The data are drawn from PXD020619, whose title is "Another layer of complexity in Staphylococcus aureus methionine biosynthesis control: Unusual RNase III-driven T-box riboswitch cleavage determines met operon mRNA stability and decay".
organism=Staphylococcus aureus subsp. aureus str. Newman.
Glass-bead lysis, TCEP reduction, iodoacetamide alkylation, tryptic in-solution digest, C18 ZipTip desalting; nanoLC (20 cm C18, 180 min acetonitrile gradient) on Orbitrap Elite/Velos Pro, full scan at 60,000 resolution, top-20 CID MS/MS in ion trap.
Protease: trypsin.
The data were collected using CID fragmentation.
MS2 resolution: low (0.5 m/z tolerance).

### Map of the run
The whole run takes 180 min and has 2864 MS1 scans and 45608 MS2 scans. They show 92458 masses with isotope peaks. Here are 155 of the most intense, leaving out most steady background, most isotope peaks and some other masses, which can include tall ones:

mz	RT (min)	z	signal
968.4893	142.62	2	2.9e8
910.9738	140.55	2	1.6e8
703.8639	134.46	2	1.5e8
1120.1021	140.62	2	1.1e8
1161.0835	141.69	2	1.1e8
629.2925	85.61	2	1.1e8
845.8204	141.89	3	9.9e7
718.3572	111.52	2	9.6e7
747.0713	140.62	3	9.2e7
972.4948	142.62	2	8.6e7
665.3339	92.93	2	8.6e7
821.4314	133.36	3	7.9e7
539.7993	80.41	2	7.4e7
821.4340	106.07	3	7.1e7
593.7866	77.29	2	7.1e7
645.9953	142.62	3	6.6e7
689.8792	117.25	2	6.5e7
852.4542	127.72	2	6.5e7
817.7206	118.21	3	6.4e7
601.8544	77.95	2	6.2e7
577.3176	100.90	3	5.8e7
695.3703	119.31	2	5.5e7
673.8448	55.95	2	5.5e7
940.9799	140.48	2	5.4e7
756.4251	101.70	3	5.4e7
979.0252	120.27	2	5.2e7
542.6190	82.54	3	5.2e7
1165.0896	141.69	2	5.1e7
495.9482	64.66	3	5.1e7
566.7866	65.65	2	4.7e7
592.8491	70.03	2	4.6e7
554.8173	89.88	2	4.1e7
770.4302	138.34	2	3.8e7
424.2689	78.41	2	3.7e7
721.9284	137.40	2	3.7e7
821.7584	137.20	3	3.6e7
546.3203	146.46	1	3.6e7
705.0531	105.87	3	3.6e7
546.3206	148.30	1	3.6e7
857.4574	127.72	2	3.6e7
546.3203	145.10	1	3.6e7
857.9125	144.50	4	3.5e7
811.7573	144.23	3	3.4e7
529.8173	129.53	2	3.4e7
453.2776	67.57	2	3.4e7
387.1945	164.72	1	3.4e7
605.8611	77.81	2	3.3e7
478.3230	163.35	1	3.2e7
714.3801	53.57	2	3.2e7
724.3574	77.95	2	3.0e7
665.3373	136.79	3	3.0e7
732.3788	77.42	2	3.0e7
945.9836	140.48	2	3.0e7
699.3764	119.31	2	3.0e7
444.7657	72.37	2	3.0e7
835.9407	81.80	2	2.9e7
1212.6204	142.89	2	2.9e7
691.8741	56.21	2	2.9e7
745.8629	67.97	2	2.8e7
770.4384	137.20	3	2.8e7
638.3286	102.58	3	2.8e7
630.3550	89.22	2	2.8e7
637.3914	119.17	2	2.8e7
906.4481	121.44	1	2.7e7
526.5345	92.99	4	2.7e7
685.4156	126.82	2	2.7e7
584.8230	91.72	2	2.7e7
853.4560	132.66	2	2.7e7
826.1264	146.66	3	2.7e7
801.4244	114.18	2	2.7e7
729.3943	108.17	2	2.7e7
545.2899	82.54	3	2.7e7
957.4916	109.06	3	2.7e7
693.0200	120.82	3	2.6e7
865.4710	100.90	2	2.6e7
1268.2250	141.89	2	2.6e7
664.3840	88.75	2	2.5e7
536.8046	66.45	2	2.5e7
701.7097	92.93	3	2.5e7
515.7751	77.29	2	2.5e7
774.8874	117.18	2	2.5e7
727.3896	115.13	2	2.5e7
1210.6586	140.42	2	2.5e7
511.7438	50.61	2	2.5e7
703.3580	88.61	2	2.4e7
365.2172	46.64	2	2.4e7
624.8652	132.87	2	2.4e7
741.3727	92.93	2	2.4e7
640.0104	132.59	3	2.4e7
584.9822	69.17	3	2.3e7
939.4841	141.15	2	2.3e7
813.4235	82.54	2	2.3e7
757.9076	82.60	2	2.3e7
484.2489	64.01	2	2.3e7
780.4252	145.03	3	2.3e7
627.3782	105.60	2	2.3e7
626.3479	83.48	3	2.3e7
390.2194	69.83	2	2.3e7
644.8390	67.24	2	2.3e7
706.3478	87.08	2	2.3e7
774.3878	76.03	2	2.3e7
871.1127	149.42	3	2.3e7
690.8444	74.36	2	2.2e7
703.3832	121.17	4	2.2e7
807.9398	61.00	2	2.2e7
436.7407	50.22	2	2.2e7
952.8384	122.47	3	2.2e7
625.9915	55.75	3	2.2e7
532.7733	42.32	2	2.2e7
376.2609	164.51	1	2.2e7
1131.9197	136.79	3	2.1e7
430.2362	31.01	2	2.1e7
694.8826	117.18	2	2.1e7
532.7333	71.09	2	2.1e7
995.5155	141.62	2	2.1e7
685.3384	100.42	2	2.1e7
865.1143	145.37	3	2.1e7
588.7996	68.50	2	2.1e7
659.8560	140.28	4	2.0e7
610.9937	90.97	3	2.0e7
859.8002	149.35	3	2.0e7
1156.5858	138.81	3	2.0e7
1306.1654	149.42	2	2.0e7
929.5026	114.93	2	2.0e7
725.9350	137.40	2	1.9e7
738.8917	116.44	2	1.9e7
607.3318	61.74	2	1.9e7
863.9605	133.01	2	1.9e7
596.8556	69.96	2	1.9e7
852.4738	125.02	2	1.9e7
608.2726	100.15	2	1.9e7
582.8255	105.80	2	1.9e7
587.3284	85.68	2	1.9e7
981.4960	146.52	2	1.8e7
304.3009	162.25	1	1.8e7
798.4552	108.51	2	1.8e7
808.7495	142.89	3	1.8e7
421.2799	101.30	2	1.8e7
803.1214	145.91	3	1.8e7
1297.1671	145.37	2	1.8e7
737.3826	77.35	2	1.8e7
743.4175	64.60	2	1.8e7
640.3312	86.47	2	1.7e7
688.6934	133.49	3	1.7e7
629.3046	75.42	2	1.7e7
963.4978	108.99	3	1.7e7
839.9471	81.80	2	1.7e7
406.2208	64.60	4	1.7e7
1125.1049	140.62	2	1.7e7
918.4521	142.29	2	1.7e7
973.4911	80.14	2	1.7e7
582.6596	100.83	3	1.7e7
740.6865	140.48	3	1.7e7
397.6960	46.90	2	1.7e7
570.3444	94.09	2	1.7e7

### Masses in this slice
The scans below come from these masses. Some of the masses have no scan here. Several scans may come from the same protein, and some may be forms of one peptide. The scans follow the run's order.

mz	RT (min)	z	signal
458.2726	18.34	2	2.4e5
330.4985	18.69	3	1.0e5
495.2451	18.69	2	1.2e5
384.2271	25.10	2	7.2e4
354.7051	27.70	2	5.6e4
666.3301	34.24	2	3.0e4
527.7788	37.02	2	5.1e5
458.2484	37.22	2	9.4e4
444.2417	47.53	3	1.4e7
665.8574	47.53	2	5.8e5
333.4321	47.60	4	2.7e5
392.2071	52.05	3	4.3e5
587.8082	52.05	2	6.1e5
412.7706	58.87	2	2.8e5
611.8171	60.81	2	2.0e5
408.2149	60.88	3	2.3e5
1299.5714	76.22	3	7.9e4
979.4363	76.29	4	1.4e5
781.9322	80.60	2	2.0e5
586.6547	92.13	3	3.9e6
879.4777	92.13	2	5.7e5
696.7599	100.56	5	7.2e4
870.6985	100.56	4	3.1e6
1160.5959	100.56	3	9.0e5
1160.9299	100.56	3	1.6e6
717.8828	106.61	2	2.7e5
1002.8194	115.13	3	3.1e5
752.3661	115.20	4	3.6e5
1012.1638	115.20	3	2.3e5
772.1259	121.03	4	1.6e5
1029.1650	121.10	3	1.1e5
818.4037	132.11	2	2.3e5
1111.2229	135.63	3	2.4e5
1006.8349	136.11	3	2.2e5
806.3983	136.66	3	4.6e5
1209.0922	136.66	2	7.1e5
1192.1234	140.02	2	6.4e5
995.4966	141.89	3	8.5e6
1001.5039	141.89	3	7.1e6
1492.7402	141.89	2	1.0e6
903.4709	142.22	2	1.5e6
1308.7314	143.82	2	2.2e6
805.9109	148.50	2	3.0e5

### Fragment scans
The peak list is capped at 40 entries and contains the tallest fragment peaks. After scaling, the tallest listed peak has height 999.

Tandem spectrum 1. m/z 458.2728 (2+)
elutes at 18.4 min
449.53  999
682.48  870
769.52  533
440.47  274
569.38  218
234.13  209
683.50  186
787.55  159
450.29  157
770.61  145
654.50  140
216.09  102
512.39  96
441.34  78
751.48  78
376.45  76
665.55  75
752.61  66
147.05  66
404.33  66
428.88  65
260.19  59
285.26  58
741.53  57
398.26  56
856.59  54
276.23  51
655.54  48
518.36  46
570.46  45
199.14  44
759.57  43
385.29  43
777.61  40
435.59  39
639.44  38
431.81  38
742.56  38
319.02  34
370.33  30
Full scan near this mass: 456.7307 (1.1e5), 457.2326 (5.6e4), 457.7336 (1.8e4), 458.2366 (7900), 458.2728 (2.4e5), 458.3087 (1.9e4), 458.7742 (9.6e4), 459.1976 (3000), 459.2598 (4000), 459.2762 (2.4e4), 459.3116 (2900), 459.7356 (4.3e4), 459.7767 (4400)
Peptide: RQINGLSK (99%)
Fragment ions: 147.05 = y1, 234.13 = y2, 285.26 = b2, 370.33 = a3, 398.26 = b3, 404.33 = y4, 449.53 = parent-H2O^2, 512.39 = b4, 518.36 = y5, 569.38 = b5, 570.46 = b5 isotope, 654.50 = a6, 665.55 = b6-NH3, 682.48 = b6, 683.50 = b6 isotope, 751.48 = b7-H2O, 759.57 = y7, 769.52 = b7, 770.61 = b7 isotope

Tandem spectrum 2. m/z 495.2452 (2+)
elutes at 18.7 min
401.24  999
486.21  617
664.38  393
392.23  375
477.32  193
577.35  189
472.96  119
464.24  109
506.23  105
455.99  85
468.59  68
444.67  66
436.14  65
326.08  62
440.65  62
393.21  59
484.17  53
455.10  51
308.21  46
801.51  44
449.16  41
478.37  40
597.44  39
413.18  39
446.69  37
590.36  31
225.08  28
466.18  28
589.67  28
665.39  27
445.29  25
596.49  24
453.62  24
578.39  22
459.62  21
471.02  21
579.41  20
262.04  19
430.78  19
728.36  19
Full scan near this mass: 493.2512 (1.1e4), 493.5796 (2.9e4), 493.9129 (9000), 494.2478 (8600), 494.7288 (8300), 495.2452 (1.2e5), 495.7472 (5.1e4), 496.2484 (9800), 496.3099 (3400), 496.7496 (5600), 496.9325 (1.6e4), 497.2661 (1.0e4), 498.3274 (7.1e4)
Peptide: TSHSAIMSR (99%)
Fragment ions: 262.04 = y2, 308.21 = b3-H2O, 326.08 = b3, 392.23 = y7-H2O^2, 401.24 = y7^2, 413.18 = b4, 466.18 = b5-H2O, 484.17 = b5, 486.21 = parent-H2O^2, 506.23 = y4, 577.35 = y5, 578.39 = y5 isotope, 597.44 = b6, 664.38 = y6, 665.39 = y6 isotope, 728.36 = b7, 801.51 = y7

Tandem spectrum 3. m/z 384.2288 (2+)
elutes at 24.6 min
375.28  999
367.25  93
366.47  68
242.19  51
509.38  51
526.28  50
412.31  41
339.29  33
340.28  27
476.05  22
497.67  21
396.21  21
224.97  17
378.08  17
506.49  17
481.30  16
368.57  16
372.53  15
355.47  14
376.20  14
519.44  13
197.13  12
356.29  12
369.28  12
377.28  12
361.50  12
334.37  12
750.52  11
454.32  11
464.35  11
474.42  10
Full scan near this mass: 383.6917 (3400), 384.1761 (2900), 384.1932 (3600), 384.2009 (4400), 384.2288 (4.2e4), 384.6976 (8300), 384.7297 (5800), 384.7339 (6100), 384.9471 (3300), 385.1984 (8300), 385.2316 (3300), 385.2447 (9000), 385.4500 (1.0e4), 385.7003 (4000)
Peptide: QINGLSK(+8.01) (98%)
Fragment ions: 339.29 = b3-NH3, 375.28 = parent-H2O^2, 396.21 = b4-NH3, 412.31 = y4

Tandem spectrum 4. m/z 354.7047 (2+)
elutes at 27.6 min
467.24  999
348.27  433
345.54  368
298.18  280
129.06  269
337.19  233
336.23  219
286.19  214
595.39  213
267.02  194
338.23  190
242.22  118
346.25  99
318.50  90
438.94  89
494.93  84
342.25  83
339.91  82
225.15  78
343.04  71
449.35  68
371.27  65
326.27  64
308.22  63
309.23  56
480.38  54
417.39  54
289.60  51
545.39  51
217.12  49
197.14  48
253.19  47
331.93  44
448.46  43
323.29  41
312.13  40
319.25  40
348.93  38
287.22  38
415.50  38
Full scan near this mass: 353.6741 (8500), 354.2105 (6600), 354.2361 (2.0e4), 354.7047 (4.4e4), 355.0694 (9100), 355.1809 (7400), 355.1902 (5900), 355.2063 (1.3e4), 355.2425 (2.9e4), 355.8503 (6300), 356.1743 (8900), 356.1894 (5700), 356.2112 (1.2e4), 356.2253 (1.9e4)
Peptide: no confident match

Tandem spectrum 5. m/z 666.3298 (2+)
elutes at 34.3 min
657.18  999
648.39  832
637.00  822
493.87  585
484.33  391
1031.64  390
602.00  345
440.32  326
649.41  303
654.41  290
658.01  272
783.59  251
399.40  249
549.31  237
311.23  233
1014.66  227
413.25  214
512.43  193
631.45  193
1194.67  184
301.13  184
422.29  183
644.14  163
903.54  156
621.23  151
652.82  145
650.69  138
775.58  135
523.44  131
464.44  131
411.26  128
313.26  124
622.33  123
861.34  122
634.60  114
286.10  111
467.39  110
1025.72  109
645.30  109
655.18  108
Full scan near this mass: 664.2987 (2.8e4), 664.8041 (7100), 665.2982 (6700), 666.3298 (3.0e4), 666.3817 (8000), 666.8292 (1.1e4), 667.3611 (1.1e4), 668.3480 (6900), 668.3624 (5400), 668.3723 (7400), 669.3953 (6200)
Peptide: HYQQLINQC(+57.02)K (99%)
Fragment ions: 301.13 = b2, 411.26 = b3-H2O, 549.31 = y4, 657.18 = parent-H2O^2, 775.58 = y6, 783.59 = b6, 903.54 = y7, 1014.66 = y8-NH3, 1025.72 = b8, 1031.64 = y8, 1194.67 = y9

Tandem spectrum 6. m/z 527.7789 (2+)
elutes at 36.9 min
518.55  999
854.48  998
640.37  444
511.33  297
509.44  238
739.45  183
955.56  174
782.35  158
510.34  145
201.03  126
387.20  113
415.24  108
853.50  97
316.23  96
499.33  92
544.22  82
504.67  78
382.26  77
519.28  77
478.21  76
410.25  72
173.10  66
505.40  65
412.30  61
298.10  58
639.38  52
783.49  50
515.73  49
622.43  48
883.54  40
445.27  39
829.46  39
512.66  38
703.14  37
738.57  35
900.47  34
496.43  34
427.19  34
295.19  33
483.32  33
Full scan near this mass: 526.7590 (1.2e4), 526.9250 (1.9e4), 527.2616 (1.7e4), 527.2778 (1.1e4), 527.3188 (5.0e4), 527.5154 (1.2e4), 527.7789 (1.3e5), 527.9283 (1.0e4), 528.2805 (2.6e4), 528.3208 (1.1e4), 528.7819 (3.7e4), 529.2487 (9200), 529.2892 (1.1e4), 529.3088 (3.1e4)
Peptide: VTDVEGEVAK(+8.01) (99%)
Fragment ions: 173.10 = a2, 201.03 = b2, 298.10 = b3-H2O, 316.23 = b3, 387.20 = a4, 415.24 = b4, 478.21 = y9^2, 511.33 = y5, 518.55 = parent-H2O^2, 544.22 = b5, 622.43 = y6-H2O, 640.37 = y6, 739.45 = y7, 829.46 = b8, 854.48 = y8, 900.47 = b9, 955.56 = y9

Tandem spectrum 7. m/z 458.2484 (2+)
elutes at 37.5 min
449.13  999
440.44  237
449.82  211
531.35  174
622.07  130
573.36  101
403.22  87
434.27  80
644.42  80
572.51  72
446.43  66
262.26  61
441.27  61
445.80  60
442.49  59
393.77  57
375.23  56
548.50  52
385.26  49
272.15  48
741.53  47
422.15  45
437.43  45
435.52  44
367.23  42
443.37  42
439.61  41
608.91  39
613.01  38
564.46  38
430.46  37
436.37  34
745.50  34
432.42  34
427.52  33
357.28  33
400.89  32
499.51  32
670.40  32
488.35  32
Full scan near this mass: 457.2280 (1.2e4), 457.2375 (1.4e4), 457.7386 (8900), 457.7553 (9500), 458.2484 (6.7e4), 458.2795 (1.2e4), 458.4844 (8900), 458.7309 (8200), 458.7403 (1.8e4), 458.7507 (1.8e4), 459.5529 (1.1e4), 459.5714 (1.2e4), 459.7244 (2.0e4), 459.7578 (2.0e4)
Peptide: (+26.02)-SGTIQEVR (85%)
Fragment ions: 272.15 = b3, 357.28 = a4, 367.23 = b4-H2O, 403.22 = y3, 449.13 = parent-H2O^2, 531.35 = y4, 644.42 = y5, 741.53 = b7, 745.50 = y6

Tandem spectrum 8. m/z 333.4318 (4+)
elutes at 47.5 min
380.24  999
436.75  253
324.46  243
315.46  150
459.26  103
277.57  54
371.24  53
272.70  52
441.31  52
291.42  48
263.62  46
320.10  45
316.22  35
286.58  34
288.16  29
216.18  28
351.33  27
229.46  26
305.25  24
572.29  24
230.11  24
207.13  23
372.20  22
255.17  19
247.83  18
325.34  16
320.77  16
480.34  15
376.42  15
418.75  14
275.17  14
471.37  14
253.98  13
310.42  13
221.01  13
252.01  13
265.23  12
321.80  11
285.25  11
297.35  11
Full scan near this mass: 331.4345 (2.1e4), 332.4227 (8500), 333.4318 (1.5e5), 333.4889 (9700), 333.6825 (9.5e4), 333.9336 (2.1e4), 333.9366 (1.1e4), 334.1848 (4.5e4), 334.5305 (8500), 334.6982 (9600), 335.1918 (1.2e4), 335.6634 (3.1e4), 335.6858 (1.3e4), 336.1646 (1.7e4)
Peptide: KNESLEDALRR (90%)
Fragment ions: 315.46 = y5^2, 351.33 = b6^2, 380.24 = y6^2, 436.75 = y7^2, 441.31 = b4-H2O, 459.26 = b4, 572.29 = b5

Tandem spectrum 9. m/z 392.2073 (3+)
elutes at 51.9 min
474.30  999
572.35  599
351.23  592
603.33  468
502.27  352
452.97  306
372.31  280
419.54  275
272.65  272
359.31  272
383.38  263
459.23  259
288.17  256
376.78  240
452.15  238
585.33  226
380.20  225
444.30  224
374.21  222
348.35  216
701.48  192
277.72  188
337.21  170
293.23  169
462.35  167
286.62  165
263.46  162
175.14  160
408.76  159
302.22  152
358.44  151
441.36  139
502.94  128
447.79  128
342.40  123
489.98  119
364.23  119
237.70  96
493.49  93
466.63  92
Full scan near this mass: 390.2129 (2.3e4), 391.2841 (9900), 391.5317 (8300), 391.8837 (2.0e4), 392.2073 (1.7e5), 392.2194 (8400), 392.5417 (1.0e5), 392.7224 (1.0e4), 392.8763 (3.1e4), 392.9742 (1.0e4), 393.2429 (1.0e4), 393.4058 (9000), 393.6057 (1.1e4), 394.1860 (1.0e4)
Compared with scan 8, this peptide measures about 156.10 Da lighter. Recurring here: that scan's b4, b5 and b6^2. Shifted by that mass, divided by the ion's charge: that scan's y5^2 to 237.70 (y4^2 here), y6^2 to 302.22 (y5^2 here).
Peptide: KNESLEDALR (99%)
Fragment ions: 175.14 = y1, 237.70 = y4^2, 277.72 = b5-H2O^2, 286.62 = b5^2, 288.17 = y2, 302.22 = y5^2, 351.23 = b6^2, 359.31 = y3, 372.31 = b3, 408.76 = b7^2, 444.30 = b8^2, 459.23 = b4, 474.30 = y4, 572.35 = b5, 603.33 = y5, 701.48 = b6

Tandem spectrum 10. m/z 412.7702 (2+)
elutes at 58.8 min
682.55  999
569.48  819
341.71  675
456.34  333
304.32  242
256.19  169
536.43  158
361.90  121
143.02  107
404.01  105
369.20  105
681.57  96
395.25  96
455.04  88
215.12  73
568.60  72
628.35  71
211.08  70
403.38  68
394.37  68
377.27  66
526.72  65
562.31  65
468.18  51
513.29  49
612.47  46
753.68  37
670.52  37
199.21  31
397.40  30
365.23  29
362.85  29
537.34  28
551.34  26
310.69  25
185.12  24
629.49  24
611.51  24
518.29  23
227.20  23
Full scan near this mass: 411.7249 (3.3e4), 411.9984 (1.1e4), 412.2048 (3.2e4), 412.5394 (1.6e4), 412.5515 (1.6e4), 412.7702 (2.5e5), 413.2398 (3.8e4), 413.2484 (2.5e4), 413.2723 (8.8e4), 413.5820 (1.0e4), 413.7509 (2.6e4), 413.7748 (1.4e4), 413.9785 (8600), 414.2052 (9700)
Peptide: AAIISLTK(+8.01) (99%)
Fragment ions: 143.02 = b2, 256.19 = y2 or b3, 341.71 = y6^2, 369.20 = y3 or b4, 377.27 = y7^2, 404.01 = parent-H2O^2, 456.34 = y4, 569.48 = y5, 670.52 = b7, 682.55 = y6, 753.68 = y7

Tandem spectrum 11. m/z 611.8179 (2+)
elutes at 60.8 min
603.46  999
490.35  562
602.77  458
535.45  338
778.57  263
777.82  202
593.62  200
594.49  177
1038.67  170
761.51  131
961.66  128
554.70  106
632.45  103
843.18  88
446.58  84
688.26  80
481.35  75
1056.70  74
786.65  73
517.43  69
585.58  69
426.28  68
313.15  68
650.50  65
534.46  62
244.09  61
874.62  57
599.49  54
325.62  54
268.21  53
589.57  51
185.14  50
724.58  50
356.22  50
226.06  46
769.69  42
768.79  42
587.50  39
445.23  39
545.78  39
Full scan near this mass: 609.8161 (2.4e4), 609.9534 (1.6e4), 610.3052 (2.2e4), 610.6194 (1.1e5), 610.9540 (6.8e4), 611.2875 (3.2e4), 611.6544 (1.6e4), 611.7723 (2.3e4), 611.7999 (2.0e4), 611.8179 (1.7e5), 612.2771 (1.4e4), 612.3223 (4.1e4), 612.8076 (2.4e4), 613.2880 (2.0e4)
Peptide: NESLEDALR(+10.01)R(+10.01) (99%)
Fragment ions: 185.14 = y1, 226.06 = b2-H2O, 244.09 = b2, 313.15 = b3-H2O, 426.28 = b4-H2O, 446.58 = y3-H2O or y7^2, 490.35 = y8^2, 517.43 = y4-H2O, 535.45 = y4, 554.70 = y9^2, 602.77 = parent-H2O^2, 632.45 = y5-H2O, 650.50 = y5, 688.26 = b6, 761.51 = y6-H2O, 874.62 = y7-H2O, 961.66 = y8-H2O, 1038.67 = b9

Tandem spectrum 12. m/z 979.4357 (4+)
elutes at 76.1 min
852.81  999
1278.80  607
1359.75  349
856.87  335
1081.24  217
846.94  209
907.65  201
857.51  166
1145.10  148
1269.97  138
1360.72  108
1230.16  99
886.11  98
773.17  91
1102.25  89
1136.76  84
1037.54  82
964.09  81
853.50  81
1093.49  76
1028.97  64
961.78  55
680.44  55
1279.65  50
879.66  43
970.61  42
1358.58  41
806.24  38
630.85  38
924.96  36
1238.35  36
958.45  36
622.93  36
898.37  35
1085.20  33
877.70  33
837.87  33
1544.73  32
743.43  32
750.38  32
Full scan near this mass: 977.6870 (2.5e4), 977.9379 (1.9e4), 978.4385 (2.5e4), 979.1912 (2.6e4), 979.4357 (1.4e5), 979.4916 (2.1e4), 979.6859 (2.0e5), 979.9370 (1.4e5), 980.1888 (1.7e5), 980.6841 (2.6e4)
Peptide: TTDYEK(+8.01)QEQEVPGLQSEMTPAPDC(+57.02)GETSYQGHQR(+10.01) (90%)
Fragment ions: 630.85 = b10^2, 680.44 = b11^2, 773.17 = y13^2, 846.94 = y23-H2O^3, 852.81 = y23^3, 856.87 = y15^2, 886.11 = y24^3, 907.65 = y16^2, 964.09 = y17-H2O^2, 1037.54 = y18^2, 1081.24 = y19^2, 1102.25 = b19^2, 1145.10 = y20^2, 1230.16 = y22^2, 1269.97 = y23-H2O^2 or y23-NH3^2, 1278.80 = y23^2, 1359.75 = b11, 1360.72 = b11 isotope, 1544.73 = y13

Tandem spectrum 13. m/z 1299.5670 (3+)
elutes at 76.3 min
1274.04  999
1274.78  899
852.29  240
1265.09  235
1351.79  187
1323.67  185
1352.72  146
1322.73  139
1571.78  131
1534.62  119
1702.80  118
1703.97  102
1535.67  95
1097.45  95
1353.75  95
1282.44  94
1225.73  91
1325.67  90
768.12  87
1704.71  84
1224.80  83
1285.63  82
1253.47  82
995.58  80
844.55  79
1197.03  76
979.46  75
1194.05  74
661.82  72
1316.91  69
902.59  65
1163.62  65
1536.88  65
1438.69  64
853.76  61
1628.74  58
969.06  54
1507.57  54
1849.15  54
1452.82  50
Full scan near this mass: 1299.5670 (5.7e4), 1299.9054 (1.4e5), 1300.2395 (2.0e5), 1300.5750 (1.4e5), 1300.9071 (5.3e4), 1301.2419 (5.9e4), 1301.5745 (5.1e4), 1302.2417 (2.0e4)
Peptide: TTDYEKQEQEVPGLQSEMTPAPDC(+57.02)GETSYQGHQR (60%)
Fragment ions: 661.82 = y11^2, 768.12 = y13^2, 852.29 = y15^2, 902.59 = y16^2, 995.58 = b8, 1194.05 = y31^3, 1224.80 = a10 or y22^2, 1274.04 = y23^2, 1322.73 = y11, 1351.79 = b11, 1352.72 = b11 isotope, 1534.62 = y13, 1535.67 = y13 isotope, 1702.80 = y15, 1703.97 = y15 isotope

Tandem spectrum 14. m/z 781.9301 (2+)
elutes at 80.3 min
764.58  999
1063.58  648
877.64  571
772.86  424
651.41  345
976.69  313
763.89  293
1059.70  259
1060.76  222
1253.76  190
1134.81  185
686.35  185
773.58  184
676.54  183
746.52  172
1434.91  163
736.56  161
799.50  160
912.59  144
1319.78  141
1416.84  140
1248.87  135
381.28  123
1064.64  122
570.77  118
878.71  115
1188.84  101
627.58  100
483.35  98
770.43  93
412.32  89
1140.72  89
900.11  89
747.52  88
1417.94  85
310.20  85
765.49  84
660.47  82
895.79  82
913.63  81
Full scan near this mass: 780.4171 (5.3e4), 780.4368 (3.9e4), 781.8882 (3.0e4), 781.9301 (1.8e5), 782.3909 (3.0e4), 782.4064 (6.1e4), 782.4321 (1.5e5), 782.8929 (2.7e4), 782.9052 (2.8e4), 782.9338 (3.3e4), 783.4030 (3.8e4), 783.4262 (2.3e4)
Peptide: KDANASVILNNLYK (99%)
Fragment ions: 310.20 = y2, 412.32 = b4-NH3, 483.35 = b5-NH3, 627.58 = b12^2, 651.41 = y5, 660.47 = y12^2, 686.35 = b7, 746.52 = y6-H2O, 764.58 = y6, 765.49 = y6 isotope, 772.86 = parent-H2O^2, 799.50 = b8, 877.64 = y7, 878.71 = y7 isotope, 912.59 = b9, 913.63 = b9 isotope, 976.69 = y8, 1063.58 = y9, 1064.64 = y9 isotope, 1134.81 = y10, 1140.72 = b11, 1248.87 = y11, 1253.76 = b12, 1319.78 = y12, 1416.84 = b13, 1417.94 = b13 isotope, 1434.91 = y13

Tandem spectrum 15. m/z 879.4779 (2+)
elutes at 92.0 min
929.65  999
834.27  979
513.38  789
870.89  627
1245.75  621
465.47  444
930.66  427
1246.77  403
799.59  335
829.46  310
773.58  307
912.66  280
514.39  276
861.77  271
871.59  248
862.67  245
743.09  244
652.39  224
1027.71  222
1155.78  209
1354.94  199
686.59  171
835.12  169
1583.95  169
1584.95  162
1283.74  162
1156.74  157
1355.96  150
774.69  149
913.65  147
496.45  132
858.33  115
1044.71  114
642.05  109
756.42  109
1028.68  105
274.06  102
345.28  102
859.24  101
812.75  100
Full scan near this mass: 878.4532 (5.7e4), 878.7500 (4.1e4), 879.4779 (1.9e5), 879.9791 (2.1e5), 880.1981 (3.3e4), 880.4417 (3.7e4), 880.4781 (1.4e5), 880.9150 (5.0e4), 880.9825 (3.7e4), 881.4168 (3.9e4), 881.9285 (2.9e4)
Peptide: LC(+57.02)LAQQDIFRPQLR (90%)
Fragment ions: 274.06 = b2, 465.47 = y7^2, 496.45 = y4-NH3, 513.38 = y4, 514.39 = y4 isotope, 642.05 = y10-H2O^2, 652.39 = y5-NH3, 686.59 = y11^2 or a6, 743.09 = y12^2, 829.46 = b7, 870.89 = parent-H2O^2, 912.66 = y7-NH3, 913.65 = y7-NH3 isotope, 929.65 = y7, 930.66 = y7 isotope, 1027.71 = y8-NH3, 1028.68 = y8-NH3 isotope, 1044.71 = y8, 1155.78 = y9-NH3, 1156.74 = y9-NH3 isotope, 1245.75 = b10, 1246.77 = b10 isotope, 1283.74 = y10-NH3, 1583.95 = b13, 1584.95 = b13 isotope

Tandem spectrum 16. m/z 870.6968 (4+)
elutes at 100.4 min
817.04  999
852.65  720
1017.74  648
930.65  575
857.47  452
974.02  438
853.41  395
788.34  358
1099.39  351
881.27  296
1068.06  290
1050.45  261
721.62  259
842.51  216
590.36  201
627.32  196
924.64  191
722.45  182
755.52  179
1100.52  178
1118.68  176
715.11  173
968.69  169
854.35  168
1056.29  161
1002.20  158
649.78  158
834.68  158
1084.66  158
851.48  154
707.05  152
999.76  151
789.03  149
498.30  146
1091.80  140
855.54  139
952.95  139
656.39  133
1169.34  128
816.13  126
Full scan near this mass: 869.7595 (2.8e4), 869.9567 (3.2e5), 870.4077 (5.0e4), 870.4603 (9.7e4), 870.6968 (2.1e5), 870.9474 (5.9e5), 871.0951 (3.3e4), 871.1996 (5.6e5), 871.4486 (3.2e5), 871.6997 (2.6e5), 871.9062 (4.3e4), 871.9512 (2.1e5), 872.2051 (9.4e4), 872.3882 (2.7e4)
Peptide: ALEYLKPGASITTTSSVQGYNPSPILHDYAASK (90%)
Fragment ions: 590.36 = b5, 649.78 = y18^3 or y12^2, 788.34 = y14^2, 817.04 = y15^2, 851.48 = b17-H2O^2, 881.27 = y16^2, 924.64 = b18^2, 930.65 = y17^2, 952.95 = b19^2, 974.02 = y18^2, 1002.20 = y29^3, 1017.74 = y19^2 or y9, 1068.06 = y20^2, 1091.80 = b21^2, 1099.39 = y31^3, 1118.68 = y21^2, 1169.34 = y22^2

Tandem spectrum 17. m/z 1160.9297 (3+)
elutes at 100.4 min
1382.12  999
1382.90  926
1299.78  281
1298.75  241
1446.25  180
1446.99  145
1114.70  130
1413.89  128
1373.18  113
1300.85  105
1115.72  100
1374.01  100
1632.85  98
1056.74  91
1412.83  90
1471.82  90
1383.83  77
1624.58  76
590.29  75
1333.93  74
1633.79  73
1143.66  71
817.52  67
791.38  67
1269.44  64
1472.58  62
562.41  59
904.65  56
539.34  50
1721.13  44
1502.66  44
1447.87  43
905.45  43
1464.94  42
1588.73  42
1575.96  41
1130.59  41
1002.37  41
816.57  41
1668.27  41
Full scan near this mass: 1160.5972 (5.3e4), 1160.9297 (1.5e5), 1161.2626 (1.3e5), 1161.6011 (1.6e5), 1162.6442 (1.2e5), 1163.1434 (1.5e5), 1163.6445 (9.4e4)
Peptide: ALEYLKPGASITTTSSVQGYN(+0.98)PSPILHDYAASK (40%) / ALEYLKPGASITTTSSVQGYNPSPILHDYAASK at M+1 (30%) / ALEYLKPGASITTTSSVQ(+0.98)GYNPSPILHDYAASK (15%)
Fragment ions for the first candidate: 539.34 = y5, 562.41 = a5, 590.29 = b5, 791.38 = y7, 817.52 = y15^2, 904.65 = y8, 1056.74 = y30^3, 1114.70 = y10, 1115.72 = y10 isotope, 1143.66 = b11, 1298.75 = y12, 1333.93 = y26^2, 1373.18 = y27-H2O^2, 1382.12 = y27^2, 1413.89 = y13, 1446.25 = y28^2, 1471.82 = b28^2, 1588.73 = b30^2, 1624.58 = b31^2, 1668.27 = b32^2

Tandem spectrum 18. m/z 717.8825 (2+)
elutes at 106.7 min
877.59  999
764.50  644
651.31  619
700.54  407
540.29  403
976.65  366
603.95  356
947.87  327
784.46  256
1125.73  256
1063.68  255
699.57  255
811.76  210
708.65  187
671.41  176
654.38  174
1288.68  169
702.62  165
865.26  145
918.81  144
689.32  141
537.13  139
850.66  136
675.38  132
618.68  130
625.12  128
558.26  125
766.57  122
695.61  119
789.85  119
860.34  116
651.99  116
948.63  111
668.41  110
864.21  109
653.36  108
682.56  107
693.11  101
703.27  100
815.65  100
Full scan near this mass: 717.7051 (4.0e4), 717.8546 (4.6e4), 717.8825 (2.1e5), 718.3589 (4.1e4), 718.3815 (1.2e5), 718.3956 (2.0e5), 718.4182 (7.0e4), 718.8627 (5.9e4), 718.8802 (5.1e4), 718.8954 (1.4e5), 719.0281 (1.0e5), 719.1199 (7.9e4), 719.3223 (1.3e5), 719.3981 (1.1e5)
Against scan 14, this peptide measures about 128.10 Da lighter. The peaks in common include that scan's y5, y6, y7, y8 and y9. Shifted by that mass: scan 14's b7 to 558.26 (b6 here), b8 to 671.41 (b7 here), b9 to 784.46 (b8 here), b12 to 1125.73 (b11 here), b13 to 1288.68 (b12 here).
Peptide: DANASVILNNLYK (99%)
Fragment ions: 540.29 = b6-H2O, 558.26 = b6, 625.12 = y11^2, 651.31 = y5, 653.36 = b7-H2O, 654.38 = b7-NH3, 671.41 = b7, 764.50 = y6, 766.57 = b8-H2O, 784.46 = b8, 877.59 = y7, 976.65 = y8, 1063.68 = y9, 1125.73 = b11, 1288.68 = b12

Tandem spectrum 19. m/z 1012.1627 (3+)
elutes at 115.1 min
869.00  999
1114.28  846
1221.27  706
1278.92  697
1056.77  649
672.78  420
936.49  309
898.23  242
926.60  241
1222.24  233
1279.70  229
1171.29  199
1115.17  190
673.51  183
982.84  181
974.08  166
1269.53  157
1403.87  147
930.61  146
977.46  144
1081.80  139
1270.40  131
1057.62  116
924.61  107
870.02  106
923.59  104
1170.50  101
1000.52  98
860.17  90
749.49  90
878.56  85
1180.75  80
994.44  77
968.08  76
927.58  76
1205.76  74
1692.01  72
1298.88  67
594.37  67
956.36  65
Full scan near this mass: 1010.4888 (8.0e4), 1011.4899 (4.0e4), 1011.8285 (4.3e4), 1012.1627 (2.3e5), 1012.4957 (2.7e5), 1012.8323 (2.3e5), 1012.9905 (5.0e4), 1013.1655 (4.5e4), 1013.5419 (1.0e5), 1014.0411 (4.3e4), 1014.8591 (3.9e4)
Peptide: DINK(+8.01)DTIDFIDNYDGNER(+10.01)EPSVLPAR(+10.01) (90%)
Fragment ions: 594.37 = b5, 672.78 = y12^2, 749.49 = y7, 869.00 = y15^2, 878.56 = y8, 898.23 = y23^3, 923.59 = b8, 926.60 = y16^2, 936.49 = y24^3, 974.08 = y25^3 or y17-H2O^2, 982.84 = y17^2, 1056.77 = y18^2, 1114.28 = y19^2, 1170.50 = y20^2, 1221.27 = y21^2, 1269.53 = y11-H2O or y22-H2O^2, 1278.92 = y22^2, 1298.88 = b11, 1403.87 = y24^2

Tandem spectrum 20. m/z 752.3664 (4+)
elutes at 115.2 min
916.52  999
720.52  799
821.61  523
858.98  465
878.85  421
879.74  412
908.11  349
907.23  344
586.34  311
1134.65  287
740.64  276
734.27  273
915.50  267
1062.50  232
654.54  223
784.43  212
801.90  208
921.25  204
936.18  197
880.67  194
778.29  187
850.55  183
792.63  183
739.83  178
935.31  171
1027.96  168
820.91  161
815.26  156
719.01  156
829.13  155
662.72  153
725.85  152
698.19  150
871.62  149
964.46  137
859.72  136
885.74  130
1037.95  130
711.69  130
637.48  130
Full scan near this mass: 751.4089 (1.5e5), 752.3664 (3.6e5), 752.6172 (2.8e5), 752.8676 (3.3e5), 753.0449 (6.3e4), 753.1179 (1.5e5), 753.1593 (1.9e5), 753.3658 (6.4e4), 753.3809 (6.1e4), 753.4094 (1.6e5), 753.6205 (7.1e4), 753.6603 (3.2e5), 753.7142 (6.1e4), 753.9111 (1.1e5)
Peptide: DINKDTIDFIDNYDGNEREPSVLPAR (90%)
Fragment ions: 586.34 = b5, 720.52 = y13^2, 784.43 = b13^2, 801.90 = y14^2, 858.98 = y15^2, 915.50 = b8, 916.52 = y16^2, 1062.50 = b9, 1134.65 = b19^2

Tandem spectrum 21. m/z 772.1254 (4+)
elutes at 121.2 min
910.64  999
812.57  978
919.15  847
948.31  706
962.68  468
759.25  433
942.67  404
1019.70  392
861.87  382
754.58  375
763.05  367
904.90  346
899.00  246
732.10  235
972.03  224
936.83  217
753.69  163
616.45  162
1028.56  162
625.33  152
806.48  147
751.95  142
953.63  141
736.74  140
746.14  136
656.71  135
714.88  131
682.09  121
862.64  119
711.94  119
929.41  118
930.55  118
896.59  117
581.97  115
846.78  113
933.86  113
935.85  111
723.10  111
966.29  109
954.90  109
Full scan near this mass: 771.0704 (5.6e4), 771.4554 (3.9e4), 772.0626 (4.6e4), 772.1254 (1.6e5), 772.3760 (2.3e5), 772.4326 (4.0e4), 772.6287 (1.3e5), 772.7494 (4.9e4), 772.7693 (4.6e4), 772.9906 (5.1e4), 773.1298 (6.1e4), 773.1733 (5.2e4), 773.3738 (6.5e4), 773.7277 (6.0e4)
Peptide: DGAINKGDYNNSNVDDLINQLNHTVDVK (90%)
Fragment ions: 581.97 = b11^2, 625.33 = b12^2, 732.10 = b14^2, 812.57 = y7 or y14^2, 846.78 = b16^2, 861.87 = y15^2, 910.64 = y24^3, 919.15 = y16^2, 948.31 = y25^3, 962.68 = y17^2, 972.03 = y26^3, 1019.70 = y18^2

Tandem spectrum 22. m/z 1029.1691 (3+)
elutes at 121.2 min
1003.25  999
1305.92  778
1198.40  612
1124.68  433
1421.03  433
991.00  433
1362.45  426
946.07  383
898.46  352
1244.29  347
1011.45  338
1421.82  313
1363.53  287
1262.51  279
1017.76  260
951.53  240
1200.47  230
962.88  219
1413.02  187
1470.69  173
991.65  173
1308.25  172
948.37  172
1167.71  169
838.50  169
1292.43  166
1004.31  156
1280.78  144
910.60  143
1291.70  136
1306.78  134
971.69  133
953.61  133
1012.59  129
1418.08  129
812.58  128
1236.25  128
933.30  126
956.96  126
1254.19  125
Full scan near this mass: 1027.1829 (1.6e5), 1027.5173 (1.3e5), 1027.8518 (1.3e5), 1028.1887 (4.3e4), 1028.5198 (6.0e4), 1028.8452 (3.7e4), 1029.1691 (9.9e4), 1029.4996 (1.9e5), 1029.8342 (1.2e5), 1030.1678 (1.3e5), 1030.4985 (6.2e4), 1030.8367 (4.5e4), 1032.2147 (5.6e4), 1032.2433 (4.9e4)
Peptide: DGAINKGDYNNSNVDDLINQLNHTVDVK (90%)
Fragment ions: 812.58 = y14^2 or y7, 948.37 = y25^3, 953.61 = y17-H2O^2, 962.88 = y17^2, 991.00 = y27^3, 1167.71 = y10, 1244.29 = y22^2, 1254.19 = b23-H2O^2, 1280.78 = y11, 1308.25 = y23^2, 1421.03 = b26^2, 1470.69 = b27^2

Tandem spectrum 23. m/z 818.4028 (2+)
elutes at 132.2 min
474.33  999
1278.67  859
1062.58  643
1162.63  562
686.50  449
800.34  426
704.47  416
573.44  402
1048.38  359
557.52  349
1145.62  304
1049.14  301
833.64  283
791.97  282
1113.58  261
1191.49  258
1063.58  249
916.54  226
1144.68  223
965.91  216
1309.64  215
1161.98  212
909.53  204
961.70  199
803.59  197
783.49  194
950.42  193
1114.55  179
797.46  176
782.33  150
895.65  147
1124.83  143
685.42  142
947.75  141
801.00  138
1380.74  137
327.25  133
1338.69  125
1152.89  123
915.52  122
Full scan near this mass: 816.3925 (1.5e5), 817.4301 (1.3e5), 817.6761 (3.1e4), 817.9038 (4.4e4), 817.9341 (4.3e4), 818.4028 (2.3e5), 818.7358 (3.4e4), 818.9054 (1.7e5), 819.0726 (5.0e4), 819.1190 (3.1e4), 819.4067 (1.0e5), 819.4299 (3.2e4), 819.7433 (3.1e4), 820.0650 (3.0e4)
Peptide: DLESEDNFLVFATK(+8.01) (99%)
Fragment ions: 327.25 = y3, 474.33 = y4, 573.44 = y5, 686.50 = y6, 704.47 = y12^2, 833.64 = y7, 947.75 = y8, 950.42 = b8, 1062.58 = y9, 1162.63 = b10, 1278.67 = y11, 1309.64 = b11, 1380.74 = b12

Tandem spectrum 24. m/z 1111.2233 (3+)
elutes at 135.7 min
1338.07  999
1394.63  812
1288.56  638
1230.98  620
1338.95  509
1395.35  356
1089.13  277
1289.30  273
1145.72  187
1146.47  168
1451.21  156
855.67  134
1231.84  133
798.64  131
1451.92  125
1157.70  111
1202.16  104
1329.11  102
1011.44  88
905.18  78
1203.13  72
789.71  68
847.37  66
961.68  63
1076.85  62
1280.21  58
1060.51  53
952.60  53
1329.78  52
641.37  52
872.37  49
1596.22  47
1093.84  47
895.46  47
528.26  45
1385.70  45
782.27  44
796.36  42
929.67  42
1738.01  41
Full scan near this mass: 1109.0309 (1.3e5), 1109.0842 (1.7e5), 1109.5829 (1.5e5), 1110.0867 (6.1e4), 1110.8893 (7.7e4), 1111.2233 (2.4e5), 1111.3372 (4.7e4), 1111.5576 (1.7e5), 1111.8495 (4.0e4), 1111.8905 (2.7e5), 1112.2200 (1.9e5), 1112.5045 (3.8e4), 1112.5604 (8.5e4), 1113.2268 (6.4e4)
Peptide: QGDMIIVDGLN(+0.98)GDVIVNPTEDELIAYQDKR (75%) / QGDMIIVDGLNGDVIVNPTEDELIAYQ(+0.98)DKR (5%)
The fragments leave the site open.
Fragment ions for the first candidate: 641.37 = b6-NH3, 789.71 = y13^2, 872.37 = b8, 952.60 = y16^2, 1011.44 = y27^3, 1145.72 = y20^2, 1157.70 = b11, 1202.16 = y21^2, 1230.98 = y22^2, 1288.56 = y23^2, 1329.11 = y24-NH3^2 or y24-H2O^2, 1329.78 = b13, 1338.07 = y24^2, 1394.63 = y25^2, 1451.21 = y26^2

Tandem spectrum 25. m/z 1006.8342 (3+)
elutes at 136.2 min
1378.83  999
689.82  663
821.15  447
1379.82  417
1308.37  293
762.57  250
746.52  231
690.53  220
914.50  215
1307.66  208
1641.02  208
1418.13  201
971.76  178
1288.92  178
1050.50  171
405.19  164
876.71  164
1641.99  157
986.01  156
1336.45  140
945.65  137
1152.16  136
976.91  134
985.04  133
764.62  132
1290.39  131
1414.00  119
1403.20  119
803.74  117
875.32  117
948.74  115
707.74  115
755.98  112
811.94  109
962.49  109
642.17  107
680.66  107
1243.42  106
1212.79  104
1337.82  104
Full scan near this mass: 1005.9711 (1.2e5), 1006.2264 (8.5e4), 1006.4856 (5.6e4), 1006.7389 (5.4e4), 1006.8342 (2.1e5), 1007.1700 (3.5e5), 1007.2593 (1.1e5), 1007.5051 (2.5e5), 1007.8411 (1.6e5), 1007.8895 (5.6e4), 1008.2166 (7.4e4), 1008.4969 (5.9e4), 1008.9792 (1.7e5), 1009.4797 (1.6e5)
Peptide: TLDIGGDK(+8.01)ELSYLNLPEEM(+15.99)NPFLGYR(+10.01) (90%)
Fragment ions: 405.19 = y3 or b8^2, 689.82 = y11^2, 707.74 = b13^2, 746.52 = y12^2, 762.57 = y6, 764.62 = b14^2, 803.74 = y13^2, 821.15 = b15^2, 876.71 = y7, 985.04 = y16^2, 1050.50 = b10, 1288.92 = y22^2, 1307.66 = b23^2, 1336.45 = b24^2 or y23-H2O^2, 1378.83 = y11, 1379.82 = y11 isotope, 1414.00 = b13, 1418.13 = b25^2, 1641.02 = b15, 1641.99 = b15 isotope

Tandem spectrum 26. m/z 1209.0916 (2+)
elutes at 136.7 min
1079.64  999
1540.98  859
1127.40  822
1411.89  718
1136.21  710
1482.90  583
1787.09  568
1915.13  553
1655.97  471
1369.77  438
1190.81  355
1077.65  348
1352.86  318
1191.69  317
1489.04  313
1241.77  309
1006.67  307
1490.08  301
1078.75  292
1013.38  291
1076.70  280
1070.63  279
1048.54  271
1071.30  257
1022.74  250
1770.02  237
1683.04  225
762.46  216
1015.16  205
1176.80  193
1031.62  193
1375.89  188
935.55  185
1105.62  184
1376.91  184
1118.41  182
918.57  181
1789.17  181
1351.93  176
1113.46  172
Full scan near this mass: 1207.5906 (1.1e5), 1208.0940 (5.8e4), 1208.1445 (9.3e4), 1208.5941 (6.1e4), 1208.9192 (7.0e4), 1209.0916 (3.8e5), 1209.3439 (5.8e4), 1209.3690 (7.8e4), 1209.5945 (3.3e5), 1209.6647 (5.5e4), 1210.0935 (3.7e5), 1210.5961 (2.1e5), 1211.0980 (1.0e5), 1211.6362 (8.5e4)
Peptide: LNQYESSLIQK(+8.01)VEDMQNELQ (99%)
Fragment ions: 762.46 = y6, 918.57 = b8-NH3, 935.55 = b8, 1006.67 = y8, 1015.16 = b17^2, 1022.74 = y17-H2O^2, 1031.62 = b9-NH3, 1048.54 = b9, 1079.64 = b18^2, 1105.62 = y9, 1136.21 = b19^2, 1176.80 = b10, 1241.77 = y10, 1369.77 = y11, 1411.89 = b12, 1482.90 = y12, 1540.98 = b13, 1655.97 = b14, 1683.04 = y14, 1770.02 = y15, 1787.09 = b15, 1915.13 = b16

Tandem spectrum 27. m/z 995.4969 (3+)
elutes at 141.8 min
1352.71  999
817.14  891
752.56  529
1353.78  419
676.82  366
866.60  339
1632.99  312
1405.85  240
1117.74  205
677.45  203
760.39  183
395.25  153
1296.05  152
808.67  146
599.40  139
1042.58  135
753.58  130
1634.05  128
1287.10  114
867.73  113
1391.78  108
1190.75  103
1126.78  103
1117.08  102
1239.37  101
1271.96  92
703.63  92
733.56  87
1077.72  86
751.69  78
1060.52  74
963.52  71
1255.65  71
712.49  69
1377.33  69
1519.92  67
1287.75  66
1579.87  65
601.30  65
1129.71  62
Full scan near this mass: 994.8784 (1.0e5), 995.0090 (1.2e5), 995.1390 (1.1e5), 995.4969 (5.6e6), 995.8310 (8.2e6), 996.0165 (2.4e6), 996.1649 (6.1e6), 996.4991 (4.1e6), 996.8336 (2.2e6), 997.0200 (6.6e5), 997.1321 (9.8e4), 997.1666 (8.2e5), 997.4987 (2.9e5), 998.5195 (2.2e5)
Peptide: TLDIGGDKELSYLNLPEEMNPFLGYR (90%)
Fragment ions: 395.25 = y3, 676.82 = y11^2, 703.63 = b13^2, 733.56 = y12^2, 751.69 = b14-H2O^2, 752.56 = y6, 753.58 = y6 isotope, 760.39 = b14^2, 817.14 = b15^2, 866.60 = y7, 867.73 = y7 isotope, 1042.58 = b10, 1117.08 = b20^2, 1126.78 = y9, 1129.71 = b11, 1239.37 = b22^2, 1255.65 = y10, 1271.96 = y22^2, 1287.10 = b23-H2O^2 or b23-NH3^2, 1296.05 = b23^2, 1352.71 = y11, 1353.78 = y11 isotope, 1405.85 = b13 or b25^2, 1519.92 = b14, 1579.87 = y13, 1632.99 = b15, 1634.05 = b15 isotope

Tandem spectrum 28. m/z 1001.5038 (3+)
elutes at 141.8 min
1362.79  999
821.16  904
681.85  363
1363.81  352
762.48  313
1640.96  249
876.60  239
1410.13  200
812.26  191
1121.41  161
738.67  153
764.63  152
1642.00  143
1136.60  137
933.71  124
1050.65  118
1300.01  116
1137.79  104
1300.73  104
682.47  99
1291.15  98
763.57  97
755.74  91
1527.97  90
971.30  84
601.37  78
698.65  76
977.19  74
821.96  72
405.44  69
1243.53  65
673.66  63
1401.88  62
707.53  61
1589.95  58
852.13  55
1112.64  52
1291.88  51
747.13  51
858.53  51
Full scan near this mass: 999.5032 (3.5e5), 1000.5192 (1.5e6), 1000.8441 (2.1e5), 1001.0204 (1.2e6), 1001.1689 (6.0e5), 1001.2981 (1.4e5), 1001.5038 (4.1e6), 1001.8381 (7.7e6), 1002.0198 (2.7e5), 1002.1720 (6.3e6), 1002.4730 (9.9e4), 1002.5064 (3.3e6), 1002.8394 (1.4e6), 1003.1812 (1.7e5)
Against scan 25, the neutral mass is about 15.99 Da lighter. Recurring here: scan 25's b10, b13^2, b14^2, b15, b15^2, y6 and y7. Shifted by that mass, divided by the ion's charge: that scan's b23^2 to 1300.01, b25^2 to 1410.13, y11 to 1362.79, y11^2 to 681.85, y12^2 to 738.67.
Peptide: TLDIGGDK(+8.01)ELSYLNLPEEMNPFLGYR(+10.01) (90%)
Fragment ions: 405.44 = y3, 681.85 = y11^2, 698.65 = b13-H2O^2, 707.53 = b13^2, 738.67 = y12^2, 755.74 = b14-H2O^2, 762.48 = y6, 763.57 = y6 isotope, 764.63 = b14^2, 812.26 = b15-H2O^2, 821.16 = b15^2, 852.13 = y14^2, 858.53 = y7-H2O, 876.60 = y7, 933.71 = y15^2, 977.19 = y16^2, 1050.65 = b10, 1121.41 = b20^2, 1136.60 = y9, 1137.79 = y9 isotope, 1300.01 = b23^2, 1300.73 = b12, 1362.79 = y11, 1363.81 = y11 isotope, 1410.13 = b25^2, 1527.97 = b14, 1589.95 = y13, 1640.96 = b15, 1642.00 = b15 isotope

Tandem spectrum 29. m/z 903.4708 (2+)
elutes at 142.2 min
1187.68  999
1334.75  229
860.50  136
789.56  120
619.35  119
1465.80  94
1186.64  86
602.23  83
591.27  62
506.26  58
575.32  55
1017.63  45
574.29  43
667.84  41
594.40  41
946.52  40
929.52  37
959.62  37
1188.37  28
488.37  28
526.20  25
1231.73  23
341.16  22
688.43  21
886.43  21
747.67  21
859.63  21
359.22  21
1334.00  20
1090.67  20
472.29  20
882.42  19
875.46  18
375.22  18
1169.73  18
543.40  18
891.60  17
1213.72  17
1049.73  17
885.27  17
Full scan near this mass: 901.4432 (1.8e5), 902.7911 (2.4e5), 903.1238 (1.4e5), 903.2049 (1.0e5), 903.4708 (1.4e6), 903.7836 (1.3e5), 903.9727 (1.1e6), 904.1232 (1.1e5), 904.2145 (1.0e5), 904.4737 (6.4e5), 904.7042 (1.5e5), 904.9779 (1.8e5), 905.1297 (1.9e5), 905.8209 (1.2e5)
Peptide: LNIMFPMVATINEFR(+10.01) (99%)
Fragment ions: 341.16 = b3, 472.29 = b4, 575.32 = y4, 591.27 = a5, 594.40 = y10^2, 602.23 = b5-NH3, 619.35 = b5, 667.84 = y11^2, 789.56 = y6, 860.50 = y7, 929.52 = b8-NH3, 946.52 = b8, 959.62 = y8, 1017.63 = b9, 1169.73 = y10-H2O, 1187.68 = y10, 1213.72 = b11-H2O, 1231.73 = b11, 1334.75 = y11, 1465.80 = y12

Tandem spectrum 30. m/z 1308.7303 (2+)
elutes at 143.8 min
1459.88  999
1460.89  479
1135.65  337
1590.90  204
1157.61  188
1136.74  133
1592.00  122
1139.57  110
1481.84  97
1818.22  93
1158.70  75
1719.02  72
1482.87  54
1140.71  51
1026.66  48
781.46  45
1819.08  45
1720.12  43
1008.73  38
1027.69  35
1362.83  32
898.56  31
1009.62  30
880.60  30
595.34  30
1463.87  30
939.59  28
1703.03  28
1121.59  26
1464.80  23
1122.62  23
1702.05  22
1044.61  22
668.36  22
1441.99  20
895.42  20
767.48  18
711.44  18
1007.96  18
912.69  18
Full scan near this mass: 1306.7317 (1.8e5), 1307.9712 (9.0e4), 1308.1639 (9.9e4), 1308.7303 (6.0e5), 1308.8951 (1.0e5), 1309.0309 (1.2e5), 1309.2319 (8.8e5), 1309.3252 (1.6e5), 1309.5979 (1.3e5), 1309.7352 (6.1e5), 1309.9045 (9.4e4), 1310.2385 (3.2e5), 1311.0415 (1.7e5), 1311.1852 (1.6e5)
Peptide: GIDSLLSIVQMPGGIPVATTAIGAAGAK(+8.01) (45%) / GLDSLLSIVQMPGGIPVATTAIGAAGAK(+8.01) (45%)
The I/L forms fit the peaks equally well.
Fragment ions for the first candidate: 595.34 = y7, 668.36 = b7-H2O, 767.48 = y9, 781.46 = b8-H2O, 880.60 = b9-H2O, 898.56 = b9, 939.59 = y11, 1008.73 = b10-H2O, 1026.66 = b10, 1027.69 = b10 isotope, 1135.65 = y13, 1136.74 = y13 isotope, 1139.57 = b11-H2O, 1157.61 = b11, 1158.70 = b11 isotope, 1362.83 = y16, 1441.99 = y17-H2O, 1459.88 = y17, 1460.89 = y17 isotope, 1463.87 = b15-H2O, 1481.84 = b15, 1482.87 = b15 isotope, 1590.90 = y18, 1592.00 = y18 isotope, 1702.05 = y19-NH3, 1703.03 = y19-NH3 isotope, 1719.02 = y19, 1720.12 = y19 isotope, 1818.22 = y20, 1819.08 = y20 isotope

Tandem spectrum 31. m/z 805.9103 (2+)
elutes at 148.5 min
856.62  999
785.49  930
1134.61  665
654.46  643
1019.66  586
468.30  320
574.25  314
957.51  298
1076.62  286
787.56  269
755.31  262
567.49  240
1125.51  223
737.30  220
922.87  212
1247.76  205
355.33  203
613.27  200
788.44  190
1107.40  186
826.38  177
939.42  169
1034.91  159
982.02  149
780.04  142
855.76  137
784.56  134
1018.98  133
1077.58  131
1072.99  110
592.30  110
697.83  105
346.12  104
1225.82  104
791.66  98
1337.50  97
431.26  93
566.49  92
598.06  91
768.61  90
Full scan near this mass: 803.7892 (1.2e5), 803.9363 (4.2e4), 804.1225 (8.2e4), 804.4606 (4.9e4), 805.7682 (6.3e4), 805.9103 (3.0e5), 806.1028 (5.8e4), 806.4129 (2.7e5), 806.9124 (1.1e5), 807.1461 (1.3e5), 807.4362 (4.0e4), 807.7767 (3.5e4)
Peptide: ESFLDYAMSVIVAR(+10.01) (99%)
Fragment ions: 346.12 = b3-H2O, 355.33 = y3, 468.30 = y4, 567.49 = y5, 574.25 = b5-H2O, 592.30 = b5, 654.46 = y6, 737.30 = b6-H2O, 755.31 = b6, 785.49 = y7, 826.38 = b7, 856.62 = y8, 939.42 = b8-H2O, 957.51 = b8, 1019.66 = y9, 1125.51 = b10-H2O, 1134.61 = y10, 1247.76 = y11

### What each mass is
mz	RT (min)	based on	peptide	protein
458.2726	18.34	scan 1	RQINGLSK	ptsI
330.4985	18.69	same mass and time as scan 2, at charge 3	TSHSAIMSR	ptsI
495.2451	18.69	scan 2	TSHSAIMSR	ptsI
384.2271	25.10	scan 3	QINGLSK(+8.01)	ptsI
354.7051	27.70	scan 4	unlabelled	-
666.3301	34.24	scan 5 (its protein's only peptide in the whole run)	HYQQLINQC(+57.02)K	Uncharacterized protein (A0A0H3K826) (rests on one peptide)
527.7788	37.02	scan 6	VTDVEGEVAK(+8.01)	ptsI
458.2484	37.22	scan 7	(+26.02)-SGTIQEVR	rpsU
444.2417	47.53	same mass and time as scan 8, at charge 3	KNESLEDALRR	rpsU
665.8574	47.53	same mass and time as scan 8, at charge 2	KNESLEDALRR	rpsU
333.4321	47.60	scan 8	KNESLEDALRR	rpsU
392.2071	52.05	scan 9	KNESLEDALR	rpsU
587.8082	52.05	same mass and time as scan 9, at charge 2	KNESLEDALR	rpsU
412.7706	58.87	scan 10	AAIISLTK(+8.01)	Oxidoreductase, short chain dehydrogenase/reductase family protein (A0A0H3KEP6)
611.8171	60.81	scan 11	NESLEDALR(+10.01)R(+10.01)	rpsU
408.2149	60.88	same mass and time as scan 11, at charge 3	NESLEDALR(+10.01)R(+10.01)	rpsU
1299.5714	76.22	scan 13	TTDYEKQEQEVPGLQSEMTPAPDC(+57.02)GETSYQGHQR (uncertain)	Oxidoreductase, short chain dehydrogenase/reductase family protein (A0A0H3KEP6), if the peptide is right
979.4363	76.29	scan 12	TTDYEK(+8.01)QEQEVPGLQSEMTPAPDC(+57.02)GETSYQGHQR(+10.01)	Oxidoreductase, short chain dehydrogenase/reductase family protein (A0A0H3KEP6)
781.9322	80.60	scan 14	KDANASVILNNLYK	gyrA
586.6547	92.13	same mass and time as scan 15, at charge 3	LC(+57.02)LAQQDIFRPQLR	ptsI
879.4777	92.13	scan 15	LC(+57.02)LAQQDIFRPQLR	ptsI
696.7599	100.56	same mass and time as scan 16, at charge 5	ALEYLKPGASITTTSSVQGYNPSPILHDYAASK	Oxidoreductase, short chain dehydrogenase/reductase family protein (A0A0H3KEP6)
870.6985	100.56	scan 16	ALEYLKPGASITTTSSVQGYNPSPILHDYAASK	Oxidoreductase, short chain dehydrogenase/reductase family protein (A0A0H3KEP6)
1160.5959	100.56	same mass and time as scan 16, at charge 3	ALEYLKPGASITTTSSVQGYNPSPILHDYAASK	Oxidoreductase, short chain dehydrogenase/reductase family protein (A0A0H3KEP6)
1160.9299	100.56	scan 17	ALEYLKPGASITTTSSVQGYN(+0.98)PSPILHDYAASK (modification uncertain)	Oxidoreductase, short chain dehydrogenase/reductase family protein (A0A0H3KEP6)
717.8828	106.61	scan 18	DANASVILNNLYK	gyrA
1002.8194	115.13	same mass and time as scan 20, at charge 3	DINKDTIDFIDNYDGNEREPSVLPAR	gyrA
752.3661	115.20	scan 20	DINKDTIDFIDNYDGNEREPSVLPAR	gyrA
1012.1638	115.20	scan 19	DINK(+8.01)DTIDFIDNYDGNER(+10.01)EPSVLPAR(+10.01)	gyrA
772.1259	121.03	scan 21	DGAINKGDYNNSNVDDLINQLNHTVDVK	ABC transporter, substrate-binding protein (A0A0H3KDN6)
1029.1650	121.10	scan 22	DGAINKGDYNNSNVDDLINQLNHTVDVK	ABC transporter, substrate-binding protein (A0A0H3KDN6)
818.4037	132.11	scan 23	DLESEDNFLVFATK(+8.01)	gyrA
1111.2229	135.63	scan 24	QGDMIIVDGLN(+0.98)GDVIVNPTEDELIAYQDKR (uncertain)	ptsI, if the peptide is right
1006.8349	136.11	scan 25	TLDIGGDK(+8.01)ELSYLNLPEEM(+15.99)NPFLGYR(+10.01)	ptsI
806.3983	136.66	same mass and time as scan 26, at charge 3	LNQYESSLIQK(+8.01)VEDMQNELQ	purE
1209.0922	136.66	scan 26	LNQYESSLIQK(+8.01)VEDMQNELQ	purE
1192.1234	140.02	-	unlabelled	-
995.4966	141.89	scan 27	TLDIGGDKELSYLNLPEEMNPFLGYR	ptsI
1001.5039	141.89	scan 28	TLDIGGDK(+8.01)ELSYLNLPEEMNPFLGYR(+10.01)	ptsI
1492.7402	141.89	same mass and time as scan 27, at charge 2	TLDIGGDKELSYLNLPEEMNPFLGYR	ptsI
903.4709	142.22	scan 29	LNIMFPMVATINEFR(+10.01)	ptsI
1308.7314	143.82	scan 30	GIDSLLSIVQMPGGIPVATTAIGAAGAK(+8.01) (I or L uncertain)	purE
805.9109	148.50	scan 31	ESFLDYAMSVIVAR(+10.01)	gyrA

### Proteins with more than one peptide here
- Scans 1, 2, 3, 6, 15, 25, 27, 28 and 29: 7 peptides of Phosphoenolpyruvate-protein phosphotransferase (ptsI, P51183). These scans cover residues 35-44, 189-197, 335-360, 364-377, 388-402 and 537-544 of its 572 residues. Scan 24 may belong here too.
- Scans 7, 8, 9 and 11: 4 peptides of Small ribosomal subunit protein bS21 (rpsU, A6QHB8). These scans cover residues 8-18 and 26-33 of its 58 residues.
- Scans 10, 12, 16 and 17: 3 peptides of Oxidoreductase, short chain dehydrogenase/reductase family protein (NWMN_2229, A0A0H3KEP6). These scans cover residues 12-45 and 170-210 of its 293 residues. Scan 13 may belong here too.
- Scans 14, 18, 19, 20, 23 and 31: 5 peptides of DNA gyrase subunit A (gyrA, P20831). These scans cover residues 20-33, 138-163, 310-323 and 607-620 of its 889 residues.
- Scans 26 and 30: 2 peptides of N5-carboxyaminoimidazole ribonucleotide mutase (purE, A0A0H3K7Y1). These scans cover residues 93-120 and 141-160 of its 160 residues.